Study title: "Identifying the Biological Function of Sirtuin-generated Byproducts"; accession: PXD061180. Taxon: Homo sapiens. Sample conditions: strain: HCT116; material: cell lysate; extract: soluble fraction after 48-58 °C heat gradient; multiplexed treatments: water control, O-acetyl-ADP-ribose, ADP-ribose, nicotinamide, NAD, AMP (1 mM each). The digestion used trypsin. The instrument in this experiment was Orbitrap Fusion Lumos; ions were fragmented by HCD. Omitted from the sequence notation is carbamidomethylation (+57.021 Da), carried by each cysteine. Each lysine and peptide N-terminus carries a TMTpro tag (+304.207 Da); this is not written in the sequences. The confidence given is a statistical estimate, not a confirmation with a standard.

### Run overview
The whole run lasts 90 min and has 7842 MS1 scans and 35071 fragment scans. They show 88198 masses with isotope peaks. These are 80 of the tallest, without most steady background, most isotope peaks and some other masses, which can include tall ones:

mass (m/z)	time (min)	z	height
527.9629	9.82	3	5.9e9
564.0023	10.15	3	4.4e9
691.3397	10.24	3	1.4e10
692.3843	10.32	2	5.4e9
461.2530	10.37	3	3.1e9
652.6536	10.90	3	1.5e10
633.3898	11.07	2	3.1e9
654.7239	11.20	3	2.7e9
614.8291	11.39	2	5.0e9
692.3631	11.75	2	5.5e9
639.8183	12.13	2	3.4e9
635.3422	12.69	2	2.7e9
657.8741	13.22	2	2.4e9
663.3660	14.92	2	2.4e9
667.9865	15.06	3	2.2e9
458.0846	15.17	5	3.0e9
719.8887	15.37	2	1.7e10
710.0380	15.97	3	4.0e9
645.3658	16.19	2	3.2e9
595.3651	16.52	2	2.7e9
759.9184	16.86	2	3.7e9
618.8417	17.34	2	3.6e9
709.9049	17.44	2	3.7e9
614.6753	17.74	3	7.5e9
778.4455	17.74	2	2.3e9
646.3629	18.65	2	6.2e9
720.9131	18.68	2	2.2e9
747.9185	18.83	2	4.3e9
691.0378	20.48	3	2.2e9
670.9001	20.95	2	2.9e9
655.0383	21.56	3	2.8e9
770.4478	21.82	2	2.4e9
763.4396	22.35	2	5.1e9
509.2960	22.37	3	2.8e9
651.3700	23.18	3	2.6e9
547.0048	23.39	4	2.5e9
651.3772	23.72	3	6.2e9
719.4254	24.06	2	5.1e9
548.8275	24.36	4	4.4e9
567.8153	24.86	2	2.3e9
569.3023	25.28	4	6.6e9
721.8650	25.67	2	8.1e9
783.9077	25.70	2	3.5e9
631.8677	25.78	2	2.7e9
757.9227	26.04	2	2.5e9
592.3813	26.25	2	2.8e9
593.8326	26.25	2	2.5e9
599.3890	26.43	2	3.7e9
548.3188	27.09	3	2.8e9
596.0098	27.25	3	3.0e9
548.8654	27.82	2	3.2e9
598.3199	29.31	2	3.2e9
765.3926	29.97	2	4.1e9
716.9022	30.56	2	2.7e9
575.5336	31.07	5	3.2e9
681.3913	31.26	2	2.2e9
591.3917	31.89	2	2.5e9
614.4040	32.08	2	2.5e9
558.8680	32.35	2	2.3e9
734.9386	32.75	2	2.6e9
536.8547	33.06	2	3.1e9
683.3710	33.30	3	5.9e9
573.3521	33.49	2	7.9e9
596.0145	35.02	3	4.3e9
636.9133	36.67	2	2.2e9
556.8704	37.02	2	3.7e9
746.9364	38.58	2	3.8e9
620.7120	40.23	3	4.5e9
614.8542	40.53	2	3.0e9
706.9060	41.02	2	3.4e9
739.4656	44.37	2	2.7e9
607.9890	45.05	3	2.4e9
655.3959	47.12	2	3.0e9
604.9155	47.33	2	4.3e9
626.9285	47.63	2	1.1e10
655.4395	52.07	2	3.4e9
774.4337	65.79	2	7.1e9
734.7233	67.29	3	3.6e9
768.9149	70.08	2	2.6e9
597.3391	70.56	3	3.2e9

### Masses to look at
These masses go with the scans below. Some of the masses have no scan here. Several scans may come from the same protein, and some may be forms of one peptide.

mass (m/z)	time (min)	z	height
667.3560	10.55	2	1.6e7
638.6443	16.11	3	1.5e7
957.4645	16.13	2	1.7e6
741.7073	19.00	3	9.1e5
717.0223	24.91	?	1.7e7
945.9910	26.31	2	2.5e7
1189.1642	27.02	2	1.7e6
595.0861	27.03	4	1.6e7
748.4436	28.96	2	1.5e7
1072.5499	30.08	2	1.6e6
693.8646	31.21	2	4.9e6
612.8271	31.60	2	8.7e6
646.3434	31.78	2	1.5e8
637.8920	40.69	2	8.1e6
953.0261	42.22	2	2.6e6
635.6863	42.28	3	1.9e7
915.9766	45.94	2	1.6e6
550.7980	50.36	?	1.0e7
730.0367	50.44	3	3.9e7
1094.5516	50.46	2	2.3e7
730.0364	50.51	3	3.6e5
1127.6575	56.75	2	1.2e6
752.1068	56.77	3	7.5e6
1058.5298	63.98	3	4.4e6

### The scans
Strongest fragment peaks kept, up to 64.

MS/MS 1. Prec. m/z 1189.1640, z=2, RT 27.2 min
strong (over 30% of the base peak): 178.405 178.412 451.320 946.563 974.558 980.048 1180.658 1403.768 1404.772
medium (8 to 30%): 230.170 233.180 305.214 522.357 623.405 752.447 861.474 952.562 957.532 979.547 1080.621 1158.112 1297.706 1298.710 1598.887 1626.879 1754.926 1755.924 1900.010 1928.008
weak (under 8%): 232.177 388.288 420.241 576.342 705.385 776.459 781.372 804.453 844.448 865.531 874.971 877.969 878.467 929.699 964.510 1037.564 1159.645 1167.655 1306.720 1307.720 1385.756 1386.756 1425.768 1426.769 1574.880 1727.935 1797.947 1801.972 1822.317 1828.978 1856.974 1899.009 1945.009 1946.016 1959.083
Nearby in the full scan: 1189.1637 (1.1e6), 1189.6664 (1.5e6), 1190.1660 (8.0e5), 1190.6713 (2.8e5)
Assigned peaks:
m/z 451.320: y1
m/z 522.357: y2
m/z 623.405: y3
m/z 752.447: y4
m/z 865.531: y5
m/z 952.562: y6
m/z 1080.621: y7
m/z 1306.720: y9
m/z 1403.768: y10
m/z 1801.972: y14
m/z 979.547: y15²⁺
m/z 420.241: b1
m/z 576.342: b2
m/z 705.385: b3
m/z 804.453: b4
m/z 861.474: b5
m/z 974.558: b6
m/z 1297.706: b9
m/z 1425.768: b10
m/z 1754.926: b13
m/z 877.969: b13²⁺
m/z 1385.756: y10-H2O
m/z 844.448: b5-NH3
m/z 957.532: b6-NH3
m/z 776.459: a4
m/z 946.563: a6
m/z 1180.658: precursor-NH3²⁺
m/z 305.214: intact tag
m/z 878.467: b13²⁺ 13C
m/z 1307.720: y9 13C
m/z 1386.756: y10-H2O 13C
m/z 1404.772: y10 13C
m/z 1426.769: b10 13C
Best hit: DREVGIPPEQSLETAK
Probability: 99%
Other contenders: none
From: Actin-related protein 3 (ACTR3, P61158)

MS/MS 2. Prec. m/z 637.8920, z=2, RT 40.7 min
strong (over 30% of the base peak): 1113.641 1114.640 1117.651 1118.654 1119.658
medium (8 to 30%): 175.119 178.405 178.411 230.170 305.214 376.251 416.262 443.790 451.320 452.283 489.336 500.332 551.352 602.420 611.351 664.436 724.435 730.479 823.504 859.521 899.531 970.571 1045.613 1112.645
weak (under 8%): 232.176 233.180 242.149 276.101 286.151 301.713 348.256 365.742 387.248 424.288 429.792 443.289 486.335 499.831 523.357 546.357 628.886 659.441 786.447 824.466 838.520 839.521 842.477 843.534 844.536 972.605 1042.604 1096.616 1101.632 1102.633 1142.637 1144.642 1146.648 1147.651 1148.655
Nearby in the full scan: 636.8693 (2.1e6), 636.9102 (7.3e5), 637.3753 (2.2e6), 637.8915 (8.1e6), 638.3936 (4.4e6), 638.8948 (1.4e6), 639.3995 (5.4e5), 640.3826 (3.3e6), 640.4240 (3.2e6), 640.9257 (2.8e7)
Assigned peaks:
m/z 175.119: y1
m/z 416.262: y3
m/z 786.447: y6
m/z 899.531: y7
m/z 376.251: b1
m/z 489.336: b2
m/z 602.420: b3
m/z 730.479: b4
m/z 859.521: b5
m/z 972.605: b6
m/z 286.151: y2-NH3
m/z 348.256: a1
m/z 628.886: precursor-H2O²⁺
m/z 305.214: intact tag
Best hit: ALLQELQR
Probability: 90%
Other contenders: none
From: Adenine DNA glycosylase (MUTYH, Q9UIF7)

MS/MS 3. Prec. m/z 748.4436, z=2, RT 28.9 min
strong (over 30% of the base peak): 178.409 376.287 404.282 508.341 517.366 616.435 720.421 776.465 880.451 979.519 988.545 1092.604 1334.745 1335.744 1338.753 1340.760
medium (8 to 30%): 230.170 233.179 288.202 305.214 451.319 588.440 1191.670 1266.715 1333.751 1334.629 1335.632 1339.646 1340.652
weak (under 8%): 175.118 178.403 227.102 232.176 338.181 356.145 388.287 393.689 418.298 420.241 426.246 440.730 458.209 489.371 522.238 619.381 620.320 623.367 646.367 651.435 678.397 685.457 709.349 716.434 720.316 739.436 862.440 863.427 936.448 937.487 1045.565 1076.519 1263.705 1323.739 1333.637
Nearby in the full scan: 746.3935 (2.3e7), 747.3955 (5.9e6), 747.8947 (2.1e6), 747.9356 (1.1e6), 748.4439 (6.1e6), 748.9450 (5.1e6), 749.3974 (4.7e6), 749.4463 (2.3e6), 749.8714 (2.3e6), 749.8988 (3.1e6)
Assigned peaks:
m/z 451.319: y1
m/z 508.341: y2
m/z 623.367: y3
m/z 720.421: y4
m/z 880.451: y5
m/z 440.730: y5²⁺
m/z 979.519: y6
m/z 1092.604: y7
m/z 404.282: b1
m/z 517.366: b2
m/z 616.435: b3
m/z 776.465: b4
m/z 988.545: b6
m/z 1045.565: b7
m/z 862.440: y5-H2O
m/z 863.427: y5-NH3
m/z 376.287: a1
m/z 489.371: a2
m/z 588.440: a3
m/z 739.436: precursor-H2O²⁺
m/z 305.214: intact tag
Best hit: VLVCPDGK
Probability: 99%
Other contenders: none
From: Isocitrate dehydrogenase [NADP] cytoplasmic (IDH1, O75874) (or a close relative)

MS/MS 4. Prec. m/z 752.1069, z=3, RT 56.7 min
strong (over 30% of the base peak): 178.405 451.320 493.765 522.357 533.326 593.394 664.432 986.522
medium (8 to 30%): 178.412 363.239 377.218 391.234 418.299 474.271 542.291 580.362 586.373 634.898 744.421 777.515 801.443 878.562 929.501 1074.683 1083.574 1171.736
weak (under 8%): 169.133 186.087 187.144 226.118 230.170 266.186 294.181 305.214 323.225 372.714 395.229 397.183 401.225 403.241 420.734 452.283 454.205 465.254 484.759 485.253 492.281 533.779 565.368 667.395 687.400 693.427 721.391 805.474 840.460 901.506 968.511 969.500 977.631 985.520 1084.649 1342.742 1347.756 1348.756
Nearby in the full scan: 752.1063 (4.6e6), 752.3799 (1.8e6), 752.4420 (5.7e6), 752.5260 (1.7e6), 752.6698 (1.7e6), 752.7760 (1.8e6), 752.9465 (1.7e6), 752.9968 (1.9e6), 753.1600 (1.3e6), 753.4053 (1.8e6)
Assigned peaks:
m/z 451.320: y1
m/z 522.357: y2
m/z 593.394: y3
m/z 664.432: y4
m/z 777.515: y5
m/z 878.562: y6
m/z 977.631: y7
m/z 1074.683: y8
m/z 1171.736: y9
m/z 586.373: y9²⁺
m/z 634.898: y10²⁺
m/z 418.299: b1
m/z 533.326: b2
m/z 687.400: b4
m/z 744.421: b5
m/z 801.443: b6
m/z 929.501: b7
m/z 986.522: b8
m/z 1083.574: b9
m/z 968.511: b8-H2O
m/z 969.500: b8-NH3
m/z 901.506: a7
m/z 186.087: internal GQ
m/z 294.181: internal PPV
m/z 391.234: internal PPPV
m/z 395.229: internal PPVT
m/z 397.183: internal PGGGQ
m/z 454.205: internal PGGGQG
m/z 492.281: internal PPPVT
m/z 305.214: intact tag
Best hit: LDPGGGQGPPPVTLAAAK
Probability: 99%
Other contenders: none
From: Integrin alpha-3 (ITGA3, P26006)

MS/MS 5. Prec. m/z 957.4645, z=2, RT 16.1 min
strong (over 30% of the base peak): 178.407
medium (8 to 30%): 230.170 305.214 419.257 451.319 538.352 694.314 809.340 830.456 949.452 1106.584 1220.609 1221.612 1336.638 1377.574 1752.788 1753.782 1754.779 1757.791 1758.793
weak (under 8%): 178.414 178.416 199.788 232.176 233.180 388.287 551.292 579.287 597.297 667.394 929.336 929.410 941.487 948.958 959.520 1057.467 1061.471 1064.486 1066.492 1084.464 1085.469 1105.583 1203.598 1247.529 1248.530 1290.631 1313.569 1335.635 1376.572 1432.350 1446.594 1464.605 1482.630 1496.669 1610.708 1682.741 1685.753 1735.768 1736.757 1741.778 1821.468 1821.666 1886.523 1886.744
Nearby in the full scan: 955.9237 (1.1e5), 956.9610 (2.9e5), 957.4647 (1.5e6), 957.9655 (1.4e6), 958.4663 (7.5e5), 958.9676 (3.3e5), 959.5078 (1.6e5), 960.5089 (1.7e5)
Assigned peaks:
m/z 451.319: y1
m/z 538.352: y2
m/z 667.394: y3
m/z 830.456: y4
m/z 1105.583: y6
m/z 1220.609: y7
m/z 1335.635: y8
m/z 419.257: b1
m/z 579.287: b2
m/z 694.314: b3
m/z 809.340: b4
m/z 1084.464: b6
m/z 1247.529: b7
m/z 1376.572: b8
m/z 941.487: y5-NH3
m/z 551.292: a2
m/z 305.214: intact tag
m/z 1085.469: b6 13C
Best hit: NCN[+0.9840]DFQYESK
Probability: 99%
Other contenders: none
From: 14-3-3 protein eta (YWHAH, Q04917)

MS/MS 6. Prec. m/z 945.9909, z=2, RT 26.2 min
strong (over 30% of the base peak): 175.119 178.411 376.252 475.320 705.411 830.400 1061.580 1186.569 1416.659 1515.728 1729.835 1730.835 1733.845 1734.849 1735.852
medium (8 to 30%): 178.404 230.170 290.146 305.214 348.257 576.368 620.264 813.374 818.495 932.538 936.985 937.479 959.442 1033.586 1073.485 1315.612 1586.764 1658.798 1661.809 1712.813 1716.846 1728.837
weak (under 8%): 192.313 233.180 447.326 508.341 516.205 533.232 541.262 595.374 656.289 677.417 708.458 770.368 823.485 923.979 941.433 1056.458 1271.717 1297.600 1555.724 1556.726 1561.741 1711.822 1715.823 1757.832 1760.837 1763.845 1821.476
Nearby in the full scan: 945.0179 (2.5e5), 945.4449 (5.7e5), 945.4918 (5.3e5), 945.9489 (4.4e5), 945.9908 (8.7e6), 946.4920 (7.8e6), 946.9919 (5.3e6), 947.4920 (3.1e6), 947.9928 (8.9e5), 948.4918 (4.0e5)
Assigned peaks:
m/z 175.119: y1
m/z 290.146: y2
m/z 533.232: y4
m/z 620.264: y5
m/z 830.400: y7
m/z 959.442: y8
m/z 1073.485: y9
m/z 1186.569: y10
m/z 1315.612: y11
m/z 1416.659: y12
m/z 1515.728: y13
m/z 376.252: b1
m/z 475.320: b2
m/z 576.368: b3
m/z 705.411: b4
m/z 818.495: b5
m/z 932.538: b6
m/z 1061.580: b7
m/z 1271.717: b9
m/z 516.205: y4-NH3
m/z 813.374: y7-NH3
m/z 941.433: y8-H2O
m/z 1056.458: y9-NH3
m/z 1297.600: y11-H2O
m/z 348.257: a1
m/z 447.326: a2
m/z 677.417: a4
m/z 1033.586: a7
m/z 936.985: precursor-H2O²⁺
m/z 937.479: precursor-NH3²⁺
m/z 541.262: internal PLSNE
m/z 656.289: internal PLSNED
m/z 305.214: intact tag
Best hit: AVTELNEPLSNEDR
Probability: 99%
Other contenders: none
From: 14-3-3 protein eta (YWHAH, Q04917)

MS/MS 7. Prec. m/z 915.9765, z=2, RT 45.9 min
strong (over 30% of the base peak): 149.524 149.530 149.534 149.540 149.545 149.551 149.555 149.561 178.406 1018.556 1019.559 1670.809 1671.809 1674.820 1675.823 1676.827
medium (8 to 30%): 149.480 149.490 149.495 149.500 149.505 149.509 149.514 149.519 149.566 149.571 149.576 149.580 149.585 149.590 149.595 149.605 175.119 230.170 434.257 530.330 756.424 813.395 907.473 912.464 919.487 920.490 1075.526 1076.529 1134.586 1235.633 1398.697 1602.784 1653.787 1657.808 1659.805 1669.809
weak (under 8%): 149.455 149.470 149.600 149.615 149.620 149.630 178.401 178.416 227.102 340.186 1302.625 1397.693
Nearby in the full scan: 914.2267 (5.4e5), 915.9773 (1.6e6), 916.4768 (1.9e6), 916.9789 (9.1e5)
Assigned peaks:
m/z 175.119: y1
m/z 530.330: y4
m/z 756.424: y6
m/z 919.487: y7
m/z 1018.556: y8
m/z 1397.693: y11
m/z 434.257: b1
m/z 813.395: b4
m/z 912.464: b5
m/z 1075.526: b6
m/z 920.490: y7 13C
m/z 1076.529: b6 13C
Best hit: EYTDVYPEIIER
Probability: 90%
Other contenders: none
From: Melanoma-associated antigen D1 (MAGED1, Q9Y5V3) (or a close relative)

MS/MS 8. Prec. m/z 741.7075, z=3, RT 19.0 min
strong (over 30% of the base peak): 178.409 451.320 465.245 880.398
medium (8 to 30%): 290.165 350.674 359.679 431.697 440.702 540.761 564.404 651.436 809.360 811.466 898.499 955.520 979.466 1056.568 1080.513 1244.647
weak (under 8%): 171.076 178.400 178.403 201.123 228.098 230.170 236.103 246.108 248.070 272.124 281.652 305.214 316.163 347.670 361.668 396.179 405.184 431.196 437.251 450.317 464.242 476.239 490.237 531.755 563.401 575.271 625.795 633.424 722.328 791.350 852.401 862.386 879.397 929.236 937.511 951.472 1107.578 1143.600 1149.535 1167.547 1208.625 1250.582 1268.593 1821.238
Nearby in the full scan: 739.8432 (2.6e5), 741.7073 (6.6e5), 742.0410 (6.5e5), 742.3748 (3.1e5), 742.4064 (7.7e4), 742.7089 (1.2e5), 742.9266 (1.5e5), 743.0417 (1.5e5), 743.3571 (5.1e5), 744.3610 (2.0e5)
Assigned peaks:
m/z 451.320: y1
m/z 564.404: y2
m/z 651.436: y3
m/z 811.466: y4
m/z 898.499: y5
m/z 955.520: y6
m/z 1056.568: y7
m/z 1143.600: y8
m/z 1244.647: y9
m/z 465.245: b1
m/z 722.328: b3
m/z 809.360: b4
m/z 880.398: b5
m/z 979.466: b6
m/z 1080.513: b7
m/z 1167.547: b8
m/z 1268.593: b9
m/z 633.424: y3-H2O
m/z 937.511: y6-H2O
m/z 791.350: b4-H2O
m/z 862.386: b5-H2O
m/z 1149.535: b8-H2O
m/z 1250.582: b9-H2O
m/z 437.251: a1
m/z 852.401: a5
m/z 951.472: a6
m/z 201.123: internal VT
m/z 228.098: internal STG-H2O
m/z 246.108: internal STG
m/z 248.070: internal CS
m/z 305.214: intact tag
Best hit: CPCSAVTSTGSCSIK
Probability: 99%
Other contenders: none
From: Multiple epidermal growth factor-like domains protein 9 (MEGF9, Q9H1U4)

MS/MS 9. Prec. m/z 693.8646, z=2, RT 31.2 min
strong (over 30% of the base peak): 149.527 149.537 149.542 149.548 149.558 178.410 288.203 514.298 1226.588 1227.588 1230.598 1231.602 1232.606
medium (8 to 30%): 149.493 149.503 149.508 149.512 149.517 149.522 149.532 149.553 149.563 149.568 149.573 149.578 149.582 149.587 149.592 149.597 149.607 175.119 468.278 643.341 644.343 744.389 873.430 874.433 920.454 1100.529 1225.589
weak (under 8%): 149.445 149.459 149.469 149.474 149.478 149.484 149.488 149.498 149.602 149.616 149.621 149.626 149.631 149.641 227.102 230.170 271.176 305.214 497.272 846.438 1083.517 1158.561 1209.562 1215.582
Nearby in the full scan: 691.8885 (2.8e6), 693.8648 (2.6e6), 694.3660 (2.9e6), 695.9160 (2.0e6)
Assigned peaks:
m/z 175.119: y1
m/z 288.203: y2
m/z 514.298: y4
m/z 643.341: y5
m/z 468.278: b1
m/z 744.389: b3
m/z 873.430: b4
m/z 271.176: y2-NH3
m/z 497.272: y4-NH3
m/z 305.214: intact tag
Best hit: YFEEPELR
Probability: 75%
Other contenders: something else 25%
From: Cleavage and polyadenylation specificity factor subunit 1 (CPSF1, Q10570), if the peptide is right

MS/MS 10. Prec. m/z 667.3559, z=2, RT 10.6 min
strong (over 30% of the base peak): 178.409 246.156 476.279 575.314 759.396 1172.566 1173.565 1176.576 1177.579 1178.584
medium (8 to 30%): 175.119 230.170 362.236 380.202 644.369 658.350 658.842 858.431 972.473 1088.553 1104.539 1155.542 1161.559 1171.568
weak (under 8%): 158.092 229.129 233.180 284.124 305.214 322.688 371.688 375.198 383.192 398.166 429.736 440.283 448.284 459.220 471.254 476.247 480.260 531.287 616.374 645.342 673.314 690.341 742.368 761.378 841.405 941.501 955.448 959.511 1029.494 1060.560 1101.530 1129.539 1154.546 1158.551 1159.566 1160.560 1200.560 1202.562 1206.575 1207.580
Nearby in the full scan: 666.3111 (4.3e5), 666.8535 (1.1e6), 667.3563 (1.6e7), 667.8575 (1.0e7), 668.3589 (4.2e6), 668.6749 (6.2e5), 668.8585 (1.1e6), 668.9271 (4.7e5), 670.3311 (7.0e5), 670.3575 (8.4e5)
Assigned peaks:
m/z 175.119: y1
m/z 246.156: y2
m/z 375.198: y3
m/z 476.247: y4
m/z 575.314: y5
m/z 690.341: y6
m/z 761.378: y7
m/z 858.431: y8
m/z 972.473: y9
m/z 362.236: b1
m/z 476.279: b2
m/z 644.369: b4
m/z 759.396: b5
m/z 959.511: b7
m/z 1088.553: b8
m/z 158.092: y1-NH3
m/z 229.129: y2-NH3
m/z 459.220: y4-NH3
m/z 673.314: y6-NH3
m/z 841.405: y8-NH3
m/z 955.448: y9-NH3
m/z 742.368: b5-NH3
m/z 941.501: b7-H2O
m/z 448.284: a2
m/z 616.374: a4
m/z 1060.560: a8
m/z 658.350: precursor-H2O²⁺
m/z 658.842: precursor-NH3²⁺
m/z 284.124: internal PAD
m/z 383.192: internal PADV
m/z 398.166: internal NPAD
m/z 305.214: intact tag
Best hit: GNPADVTEAR
Probability: 99%
Other contenders: none
From: Phospholipid phosphatase 2 (PLPP2, O43688)

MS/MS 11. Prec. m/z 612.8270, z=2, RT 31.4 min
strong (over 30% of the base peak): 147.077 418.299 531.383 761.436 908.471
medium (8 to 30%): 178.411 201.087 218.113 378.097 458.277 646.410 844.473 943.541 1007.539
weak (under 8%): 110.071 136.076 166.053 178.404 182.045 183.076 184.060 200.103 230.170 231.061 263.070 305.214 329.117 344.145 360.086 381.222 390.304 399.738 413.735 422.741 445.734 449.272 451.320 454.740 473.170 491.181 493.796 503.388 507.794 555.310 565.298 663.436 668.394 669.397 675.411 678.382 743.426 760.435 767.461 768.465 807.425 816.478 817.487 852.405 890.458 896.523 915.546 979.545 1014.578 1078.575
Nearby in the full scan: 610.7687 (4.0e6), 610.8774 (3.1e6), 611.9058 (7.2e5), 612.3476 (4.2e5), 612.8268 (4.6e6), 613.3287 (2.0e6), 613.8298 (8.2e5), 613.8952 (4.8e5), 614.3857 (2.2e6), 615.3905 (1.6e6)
Assigned peaks:
m/z 147.077: y1
m/z 218.113: y2
m/z 418.299: b1
m/z 531.383: b2
m/z 646.410: b3
m/z 761.436: b4
m/z 908.471: b5
m/z 1007.539: b6
m/z 1078.575: b7
m/z 200.103: y2-H2O
m/z 201.087: y2-NH3
m/z 743.426: b4-H2O
m/z 844.473: b5-CH4SO
m/z 890.458: b5-H2O
m/z 943.541: b6-CH4SO
m/z 1014.578: b7-CH4SO
m/z 390.304: a1
m/z 503.388: a2
m/z 979.545: a6
m/z 231.061: internal DD
m/z 263.070: internal DM[+15.9949]
m/z 344.145: internal IDD
m/z 378.097: internal DDM[+15.9949]
m/z 491.181: internal IDDM[+15.9949]
m/z 305.214: intact tag
Best hit: LIDDM[+15.9949]VAQ
Probability: 99%
Other contenders: none
From: Isocitrate dehydrogenase [NADP] cytoplasmic (IDH1, O75874) (or a close relative)

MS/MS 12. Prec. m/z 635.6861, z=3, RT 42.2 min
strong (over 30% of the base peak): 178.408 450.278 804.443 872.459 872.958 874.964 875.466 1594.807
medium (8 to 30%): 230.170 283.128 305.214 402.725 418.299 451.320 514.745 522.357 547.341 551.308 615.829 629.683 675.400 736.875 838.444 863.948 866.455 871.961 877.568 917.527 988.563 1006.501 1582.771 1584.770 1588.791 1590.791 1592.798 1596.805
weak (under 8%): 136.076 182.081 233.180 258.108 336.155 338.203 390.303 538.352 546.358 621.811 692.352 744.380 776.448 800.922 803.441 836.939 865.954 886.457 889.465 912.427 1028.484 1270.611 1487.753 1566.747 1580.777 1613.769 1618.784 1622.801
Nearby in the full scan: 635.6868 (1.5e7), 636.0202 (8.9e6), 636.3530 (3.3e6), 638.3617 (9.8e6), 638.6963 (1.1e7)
Assigned peaks:
m/z 451.320: y1
m/z 522.357: y2
m/z 877.568: y5
m/z 551.308: y7²⁺
m/z 615.829: y8²⁺
m/z 1487.753: y10
m/z 744.380: y10²⁺
m/z 418.299: b1
m/z 546.358: b2
m/z 675.400: b3
m/z 804.443: b4
m/z 1028.484: b6
m/z 1270.611: b8
m/z 390.303: a1
m/z 776.448: a4
m/z 629.683: precursor-H2O³⁺
m/z 305.214: intact tag
Best hit: LQEESDLELAK with a sodium ion in place of a proton (+21.982 Da); the site is not settled
Probability: 90%
Other contenders: none
From: Eukaryotic translation initiation factor 3 subunit J (EIF3J, O75822)

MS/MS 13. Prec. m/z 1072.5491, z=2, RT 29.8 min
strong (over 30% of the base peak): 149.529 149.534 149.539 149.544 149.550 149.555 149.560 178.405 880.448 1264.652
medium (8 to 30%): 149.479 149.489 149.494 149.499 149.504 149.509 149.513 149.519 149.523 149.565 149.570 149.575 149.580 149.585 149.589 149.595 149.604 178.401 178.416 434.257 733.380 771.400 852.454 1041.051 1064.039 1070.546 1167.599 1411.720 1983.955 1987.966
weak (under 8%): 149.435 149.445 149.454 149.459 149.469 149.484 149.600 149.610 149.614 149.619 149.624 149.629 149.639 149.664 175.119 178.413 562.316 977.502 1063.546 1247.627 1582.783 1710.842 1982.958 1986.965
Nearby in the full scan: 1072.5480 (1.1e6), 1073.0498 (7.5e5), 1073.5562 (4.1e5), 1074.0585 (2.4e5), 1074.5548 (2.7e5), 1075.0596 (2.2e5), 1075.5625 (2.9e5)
Assigned peaks:
m/z 175.119: y1
m/z 771.400: y7
m/z 1070.546: y10
m/z 1167.599: y11
m/z 1264.652: y12
m/z 1411.720: y13
m/z 1582.783: y15
m/z 1710.842: y16
m/z 434.257: b1
m/z 562.316: b2
m/z 733.380: b4
m/z 880.448: b5
m/z 977.502: b6
m/z 1247.627: y12-NH3
m/z 852.454: a5
m/z 1063.546: precursor-H2O²⁺
m/z 1064.039: precursor-NH3²⁺
Best hit: EQGNFPPPTTPEELGAR
Probability: 99%
Other contenders: none
From: Splicing factor 3A subunit 1 (SF3A1, Q15459)

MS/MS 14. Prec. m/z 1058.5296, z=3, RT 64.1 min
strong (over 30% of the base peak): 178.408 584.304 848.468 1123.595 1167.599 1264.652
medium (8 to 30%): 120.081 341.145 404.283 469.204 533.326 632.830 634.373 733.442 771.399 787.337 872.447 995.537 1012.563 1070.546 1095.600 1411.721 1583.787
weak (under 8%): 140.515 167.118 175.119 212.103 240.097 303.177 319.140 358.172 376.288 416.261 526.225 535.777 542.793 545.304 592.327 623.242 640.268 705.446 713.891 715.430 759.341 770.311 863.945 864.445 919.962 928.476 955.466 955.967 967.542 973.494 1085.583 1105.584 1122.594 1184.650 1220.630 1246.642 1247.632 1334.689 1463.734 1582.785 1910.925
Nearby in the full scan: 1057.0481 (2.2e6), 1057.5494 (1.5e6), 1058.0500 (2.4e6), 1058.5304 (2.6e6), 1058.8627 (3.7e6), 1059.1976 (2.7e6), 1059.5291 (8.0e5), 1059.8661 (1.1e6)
Relative to scan 13, this peptide measures about 1029.48 Da heavier. Recurring here: that scan's y1, y7, y10, y11, y12, y13 and y15. Moved by the same mass: scan 13's b1 to 1463.734 (b10 here).
Assigned peaks:
m/z 175.119: y1
m/z 303.177: y3
m/z 416.261: y4
m/z 545.304: y5
m/z 771.399: y7
m/z 872.447: y8
m/z 973.494: y9
m/z 1070.546: y10
m/z 535.777: y10²⁺
m/z 1167.599: y11
m/z 584.304: y11²⁺
m/z 1264.652: y12
m/z 632.830: y12²⁺
m/z 1411.721: y13
m/z 1582.785: y15
m/z 404.283: b1
m/z 533.326: b2
m/z 634.373: b3
m/z 733.442: b4
m/z 848.468: b5
m/z 995.537: b6
m/z 1123.595: b7
m/z 1334.689: b9
m/z 1463.734: b10
m/z 1246.642: y12-H2O
m/z 1247.632: y12-NH3
m/z 715.430: b4-H2O
m/z 1105.584: b7-H2O
m/z 376.288: a1
m/z 705.446: a4
m/z 967.542: a6
m/z 1095.600: a7
m/z 212.103: internal PN
m/z 319.140: internal GNF
m/z 341.145: internal PNE
m/z 469.204: internal QPNE
m/z 526.225: internal PNEQG
m/z 640.268: internal PNEQGN
m/z 120.081: immonium F
m/z 1583.787: y15 13C
Best hit: VETVDFQPNEQGNFPPPTTPEELGAR
Probability: 99%
Other contenders: none
From: Splicing factor 3A subunit 1 (SF3A1, Q15459)

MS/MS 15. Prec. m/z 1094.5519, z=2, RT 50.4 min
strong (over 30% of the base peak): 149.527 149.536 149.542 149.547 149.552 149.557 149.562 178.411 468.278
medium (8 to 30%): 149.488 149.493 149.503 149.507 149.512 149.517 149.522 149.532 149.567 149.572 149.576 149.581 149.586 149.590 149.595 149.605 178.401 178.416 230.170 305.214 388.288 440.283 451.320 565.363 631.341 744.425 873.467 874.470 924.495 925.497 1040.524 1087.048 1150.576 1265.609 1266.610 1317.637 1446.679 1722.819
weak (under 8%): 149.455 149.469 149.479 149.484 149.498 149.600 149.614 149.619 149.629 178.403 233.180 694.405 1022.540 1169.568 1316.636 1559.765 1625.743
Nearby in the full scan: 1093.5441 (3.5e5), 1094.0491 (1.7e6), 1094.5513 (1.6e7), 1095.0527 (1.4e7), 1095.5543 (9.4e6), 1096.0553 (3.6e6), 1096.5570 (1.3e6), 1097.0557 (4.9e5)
Assigned peaks:
m/z 451.320: y1
m/z 565.363: y2
m/z 694.405: y3
m/z 924.495: y5
m/z 468.278: b1
m/z 631.341: b2
m/z 744.425: b3
m/z 873.467: b4
m/z 440.283: a1
m/z 305.214: intact tag
Best hit: YYLEFEDTEENK
Probability: 90%
Other contenders: none
From: ADP-ribosylation factor-like protein 2-binding protein (ARL2BP, Q9Y2Y0)

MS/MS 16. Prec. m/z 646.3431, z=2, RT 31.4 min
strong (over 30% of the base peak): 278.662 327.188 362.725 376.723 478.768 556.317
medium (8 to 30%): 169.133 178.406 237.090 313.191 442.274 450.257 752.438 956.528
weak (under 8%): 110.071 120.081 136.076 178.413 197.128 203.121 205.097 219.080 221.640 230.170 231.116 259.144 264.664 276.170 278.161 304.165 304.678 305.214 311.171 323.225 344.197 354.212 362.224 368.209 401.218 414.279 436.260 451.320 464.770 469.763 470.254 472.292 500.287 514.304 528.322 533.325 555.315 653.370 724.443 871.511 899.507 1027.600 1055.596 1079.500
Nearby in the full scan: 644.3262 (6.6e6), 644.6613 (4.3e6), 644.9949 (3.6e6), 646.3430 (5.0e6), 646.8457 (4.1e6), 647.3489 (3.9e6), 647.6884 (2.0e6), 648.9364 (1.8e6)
Assigned peaks:
m/z 237.090: y2
m/z 442.274: b1
m/z 556.317: b2
m/z 653.370: b3
m/z 752.438: b4
m/z 376.723: b4²⁺
m/z 899.507: b5
m/z 450.257: b5²⁺
m/z 956.528: b6
m/z 478.768: b6²⁺
m/z 1055.596: b7
m/z 219.080: y2-H2O
m/z 368.209: b4-NH3²⁺
m/z 469.763: b6-H2O²⁺
m/z 470.254: b6-NH3²⁺
m/z 414.279: a1
m/z 528.322: a2
m/z 724.443: a4
m/z 871.511: a5
m/z 1027.600: a7
m/z 169.133: internal PV-CO
m/z 197.128: internal PV
m/z 203.121: internal VM-CO
m/z 205.097: internal FG
m/z 231.116: internal VM
m/z 304.165: internal VFG
m/z 311.171: internal NPV
m/z 344.197: internal PVF
m/z 401.218: internal PVFG
m/z 500.287: internal PVFGV
m/z 110.071: immonium H
m/z 120.081: immonium F
m/z 305.214: intact tag
Best hit: HNPVFGVMS
Probability: 99%
Other contenders: none
From: Actin-related protein 3 (ACTR3, P61158) (or a close relative)

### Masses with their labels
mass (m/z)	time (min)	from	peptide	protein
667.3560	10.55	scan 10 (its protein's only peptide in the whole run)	GNPADVTEAR	PLPP2 (rests on one peptide)
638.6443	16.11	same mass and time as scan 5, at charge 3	NCN[+0.9840]DFQYESK	YWHAH
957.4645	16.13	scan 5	NCN[+0.9840]DFQYESK	YWHAH
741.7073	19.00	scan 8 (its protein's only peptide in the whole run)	CPCSAVTSTGSCSIK	MEGF9 (rests on one peptide)
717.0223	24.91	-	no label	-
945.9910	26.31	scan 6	AVTELNEPLSNEDR	YWHAH
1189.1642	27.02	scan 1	DREVGIPPEQSLETAK	ACTR3
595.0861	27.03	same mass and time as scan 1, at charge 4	DREVGIPPEQSLETAK	ACTR3
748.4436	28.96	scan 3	VLVCPDGK	IDH1 (or a close relative)
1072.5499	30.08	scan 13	EQGNFPPPTTPEELGAR	SF3A1
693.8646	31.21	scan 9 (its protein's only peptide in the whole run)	YFEEPELR (uncertain)	CPSF1, if the peptide is right (rests on one peptide)
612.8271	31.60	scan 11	LIDDM[+15.9949]VAQ	IDH1 (or a close relative)
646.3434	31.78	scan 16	HNPVFGVMS	ACTR3 (or a close relative)
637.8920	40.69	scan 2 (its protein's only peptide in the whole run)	ALLQELQR	MUTYH (rests on one peptide)
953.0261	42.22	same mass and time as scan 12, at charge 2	LQEESDLELAK and a sodium ion in place of a proton (+21.982 Da), position not fixed by the fragments	EIF3J
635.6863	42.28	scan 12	LQEESDLELAK with a sodium ion in place of a proton (+21.982 Da); the site is not settled	EIF3J
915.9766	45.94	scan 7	EYTDVYPEIIER	MAGED1 (or a close relative)
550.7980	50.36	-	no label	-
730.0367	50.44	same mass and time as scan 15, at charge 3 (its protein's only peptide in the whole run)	YYLEFEDTEENK	ARL2BP (rests on one peptide)
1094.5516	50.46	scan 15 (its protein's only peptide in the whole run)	YYLEFEDTEENK	ARL2BP (rests on one peptide)
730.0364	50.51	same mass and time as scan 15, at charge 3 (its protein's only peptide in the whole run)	YYLEFEDTEENK	ARL2BP (rests on one peptide)
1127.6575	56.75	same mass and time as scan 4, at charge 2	LDPGGGQGPPPVTLAAAK	ITGA3
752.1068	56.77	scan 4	LDPGGGQGPPPVTLAAAK	ITGA3
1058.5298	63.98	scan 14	VETVDFQPNEQGNFPPPTTPEELGAR	SF3A1

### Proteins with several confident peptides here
- Scans 1 and 16: 2 peptides of Actin-related protein 3 (ACTR3, P61158). These scans cover residues 210-225 and 410-418 of its 418 residues. 1 of the peptides could also come from a close relative.
- Scans 3 and 11: 2 peptides of Isocitrate dehydrogenase [NADP] cytoplasmic (IDH1, O75874). These scans cover residues 250-257 and 294-301 of its 414 residues. Each could also come from a close relative.
- Scans 5 and 6: 2 peptides of 14-3-3 protein eta (YWHAH, Q04917). These scans cover residues 29-42 and 111-120 of its 246 residues.
- Scans 13 and 14: 2 peptides of Splicing factor 3A subunit 1 (SF3A1, Q15459). These scans cover residues 282-307 of its 793 residues.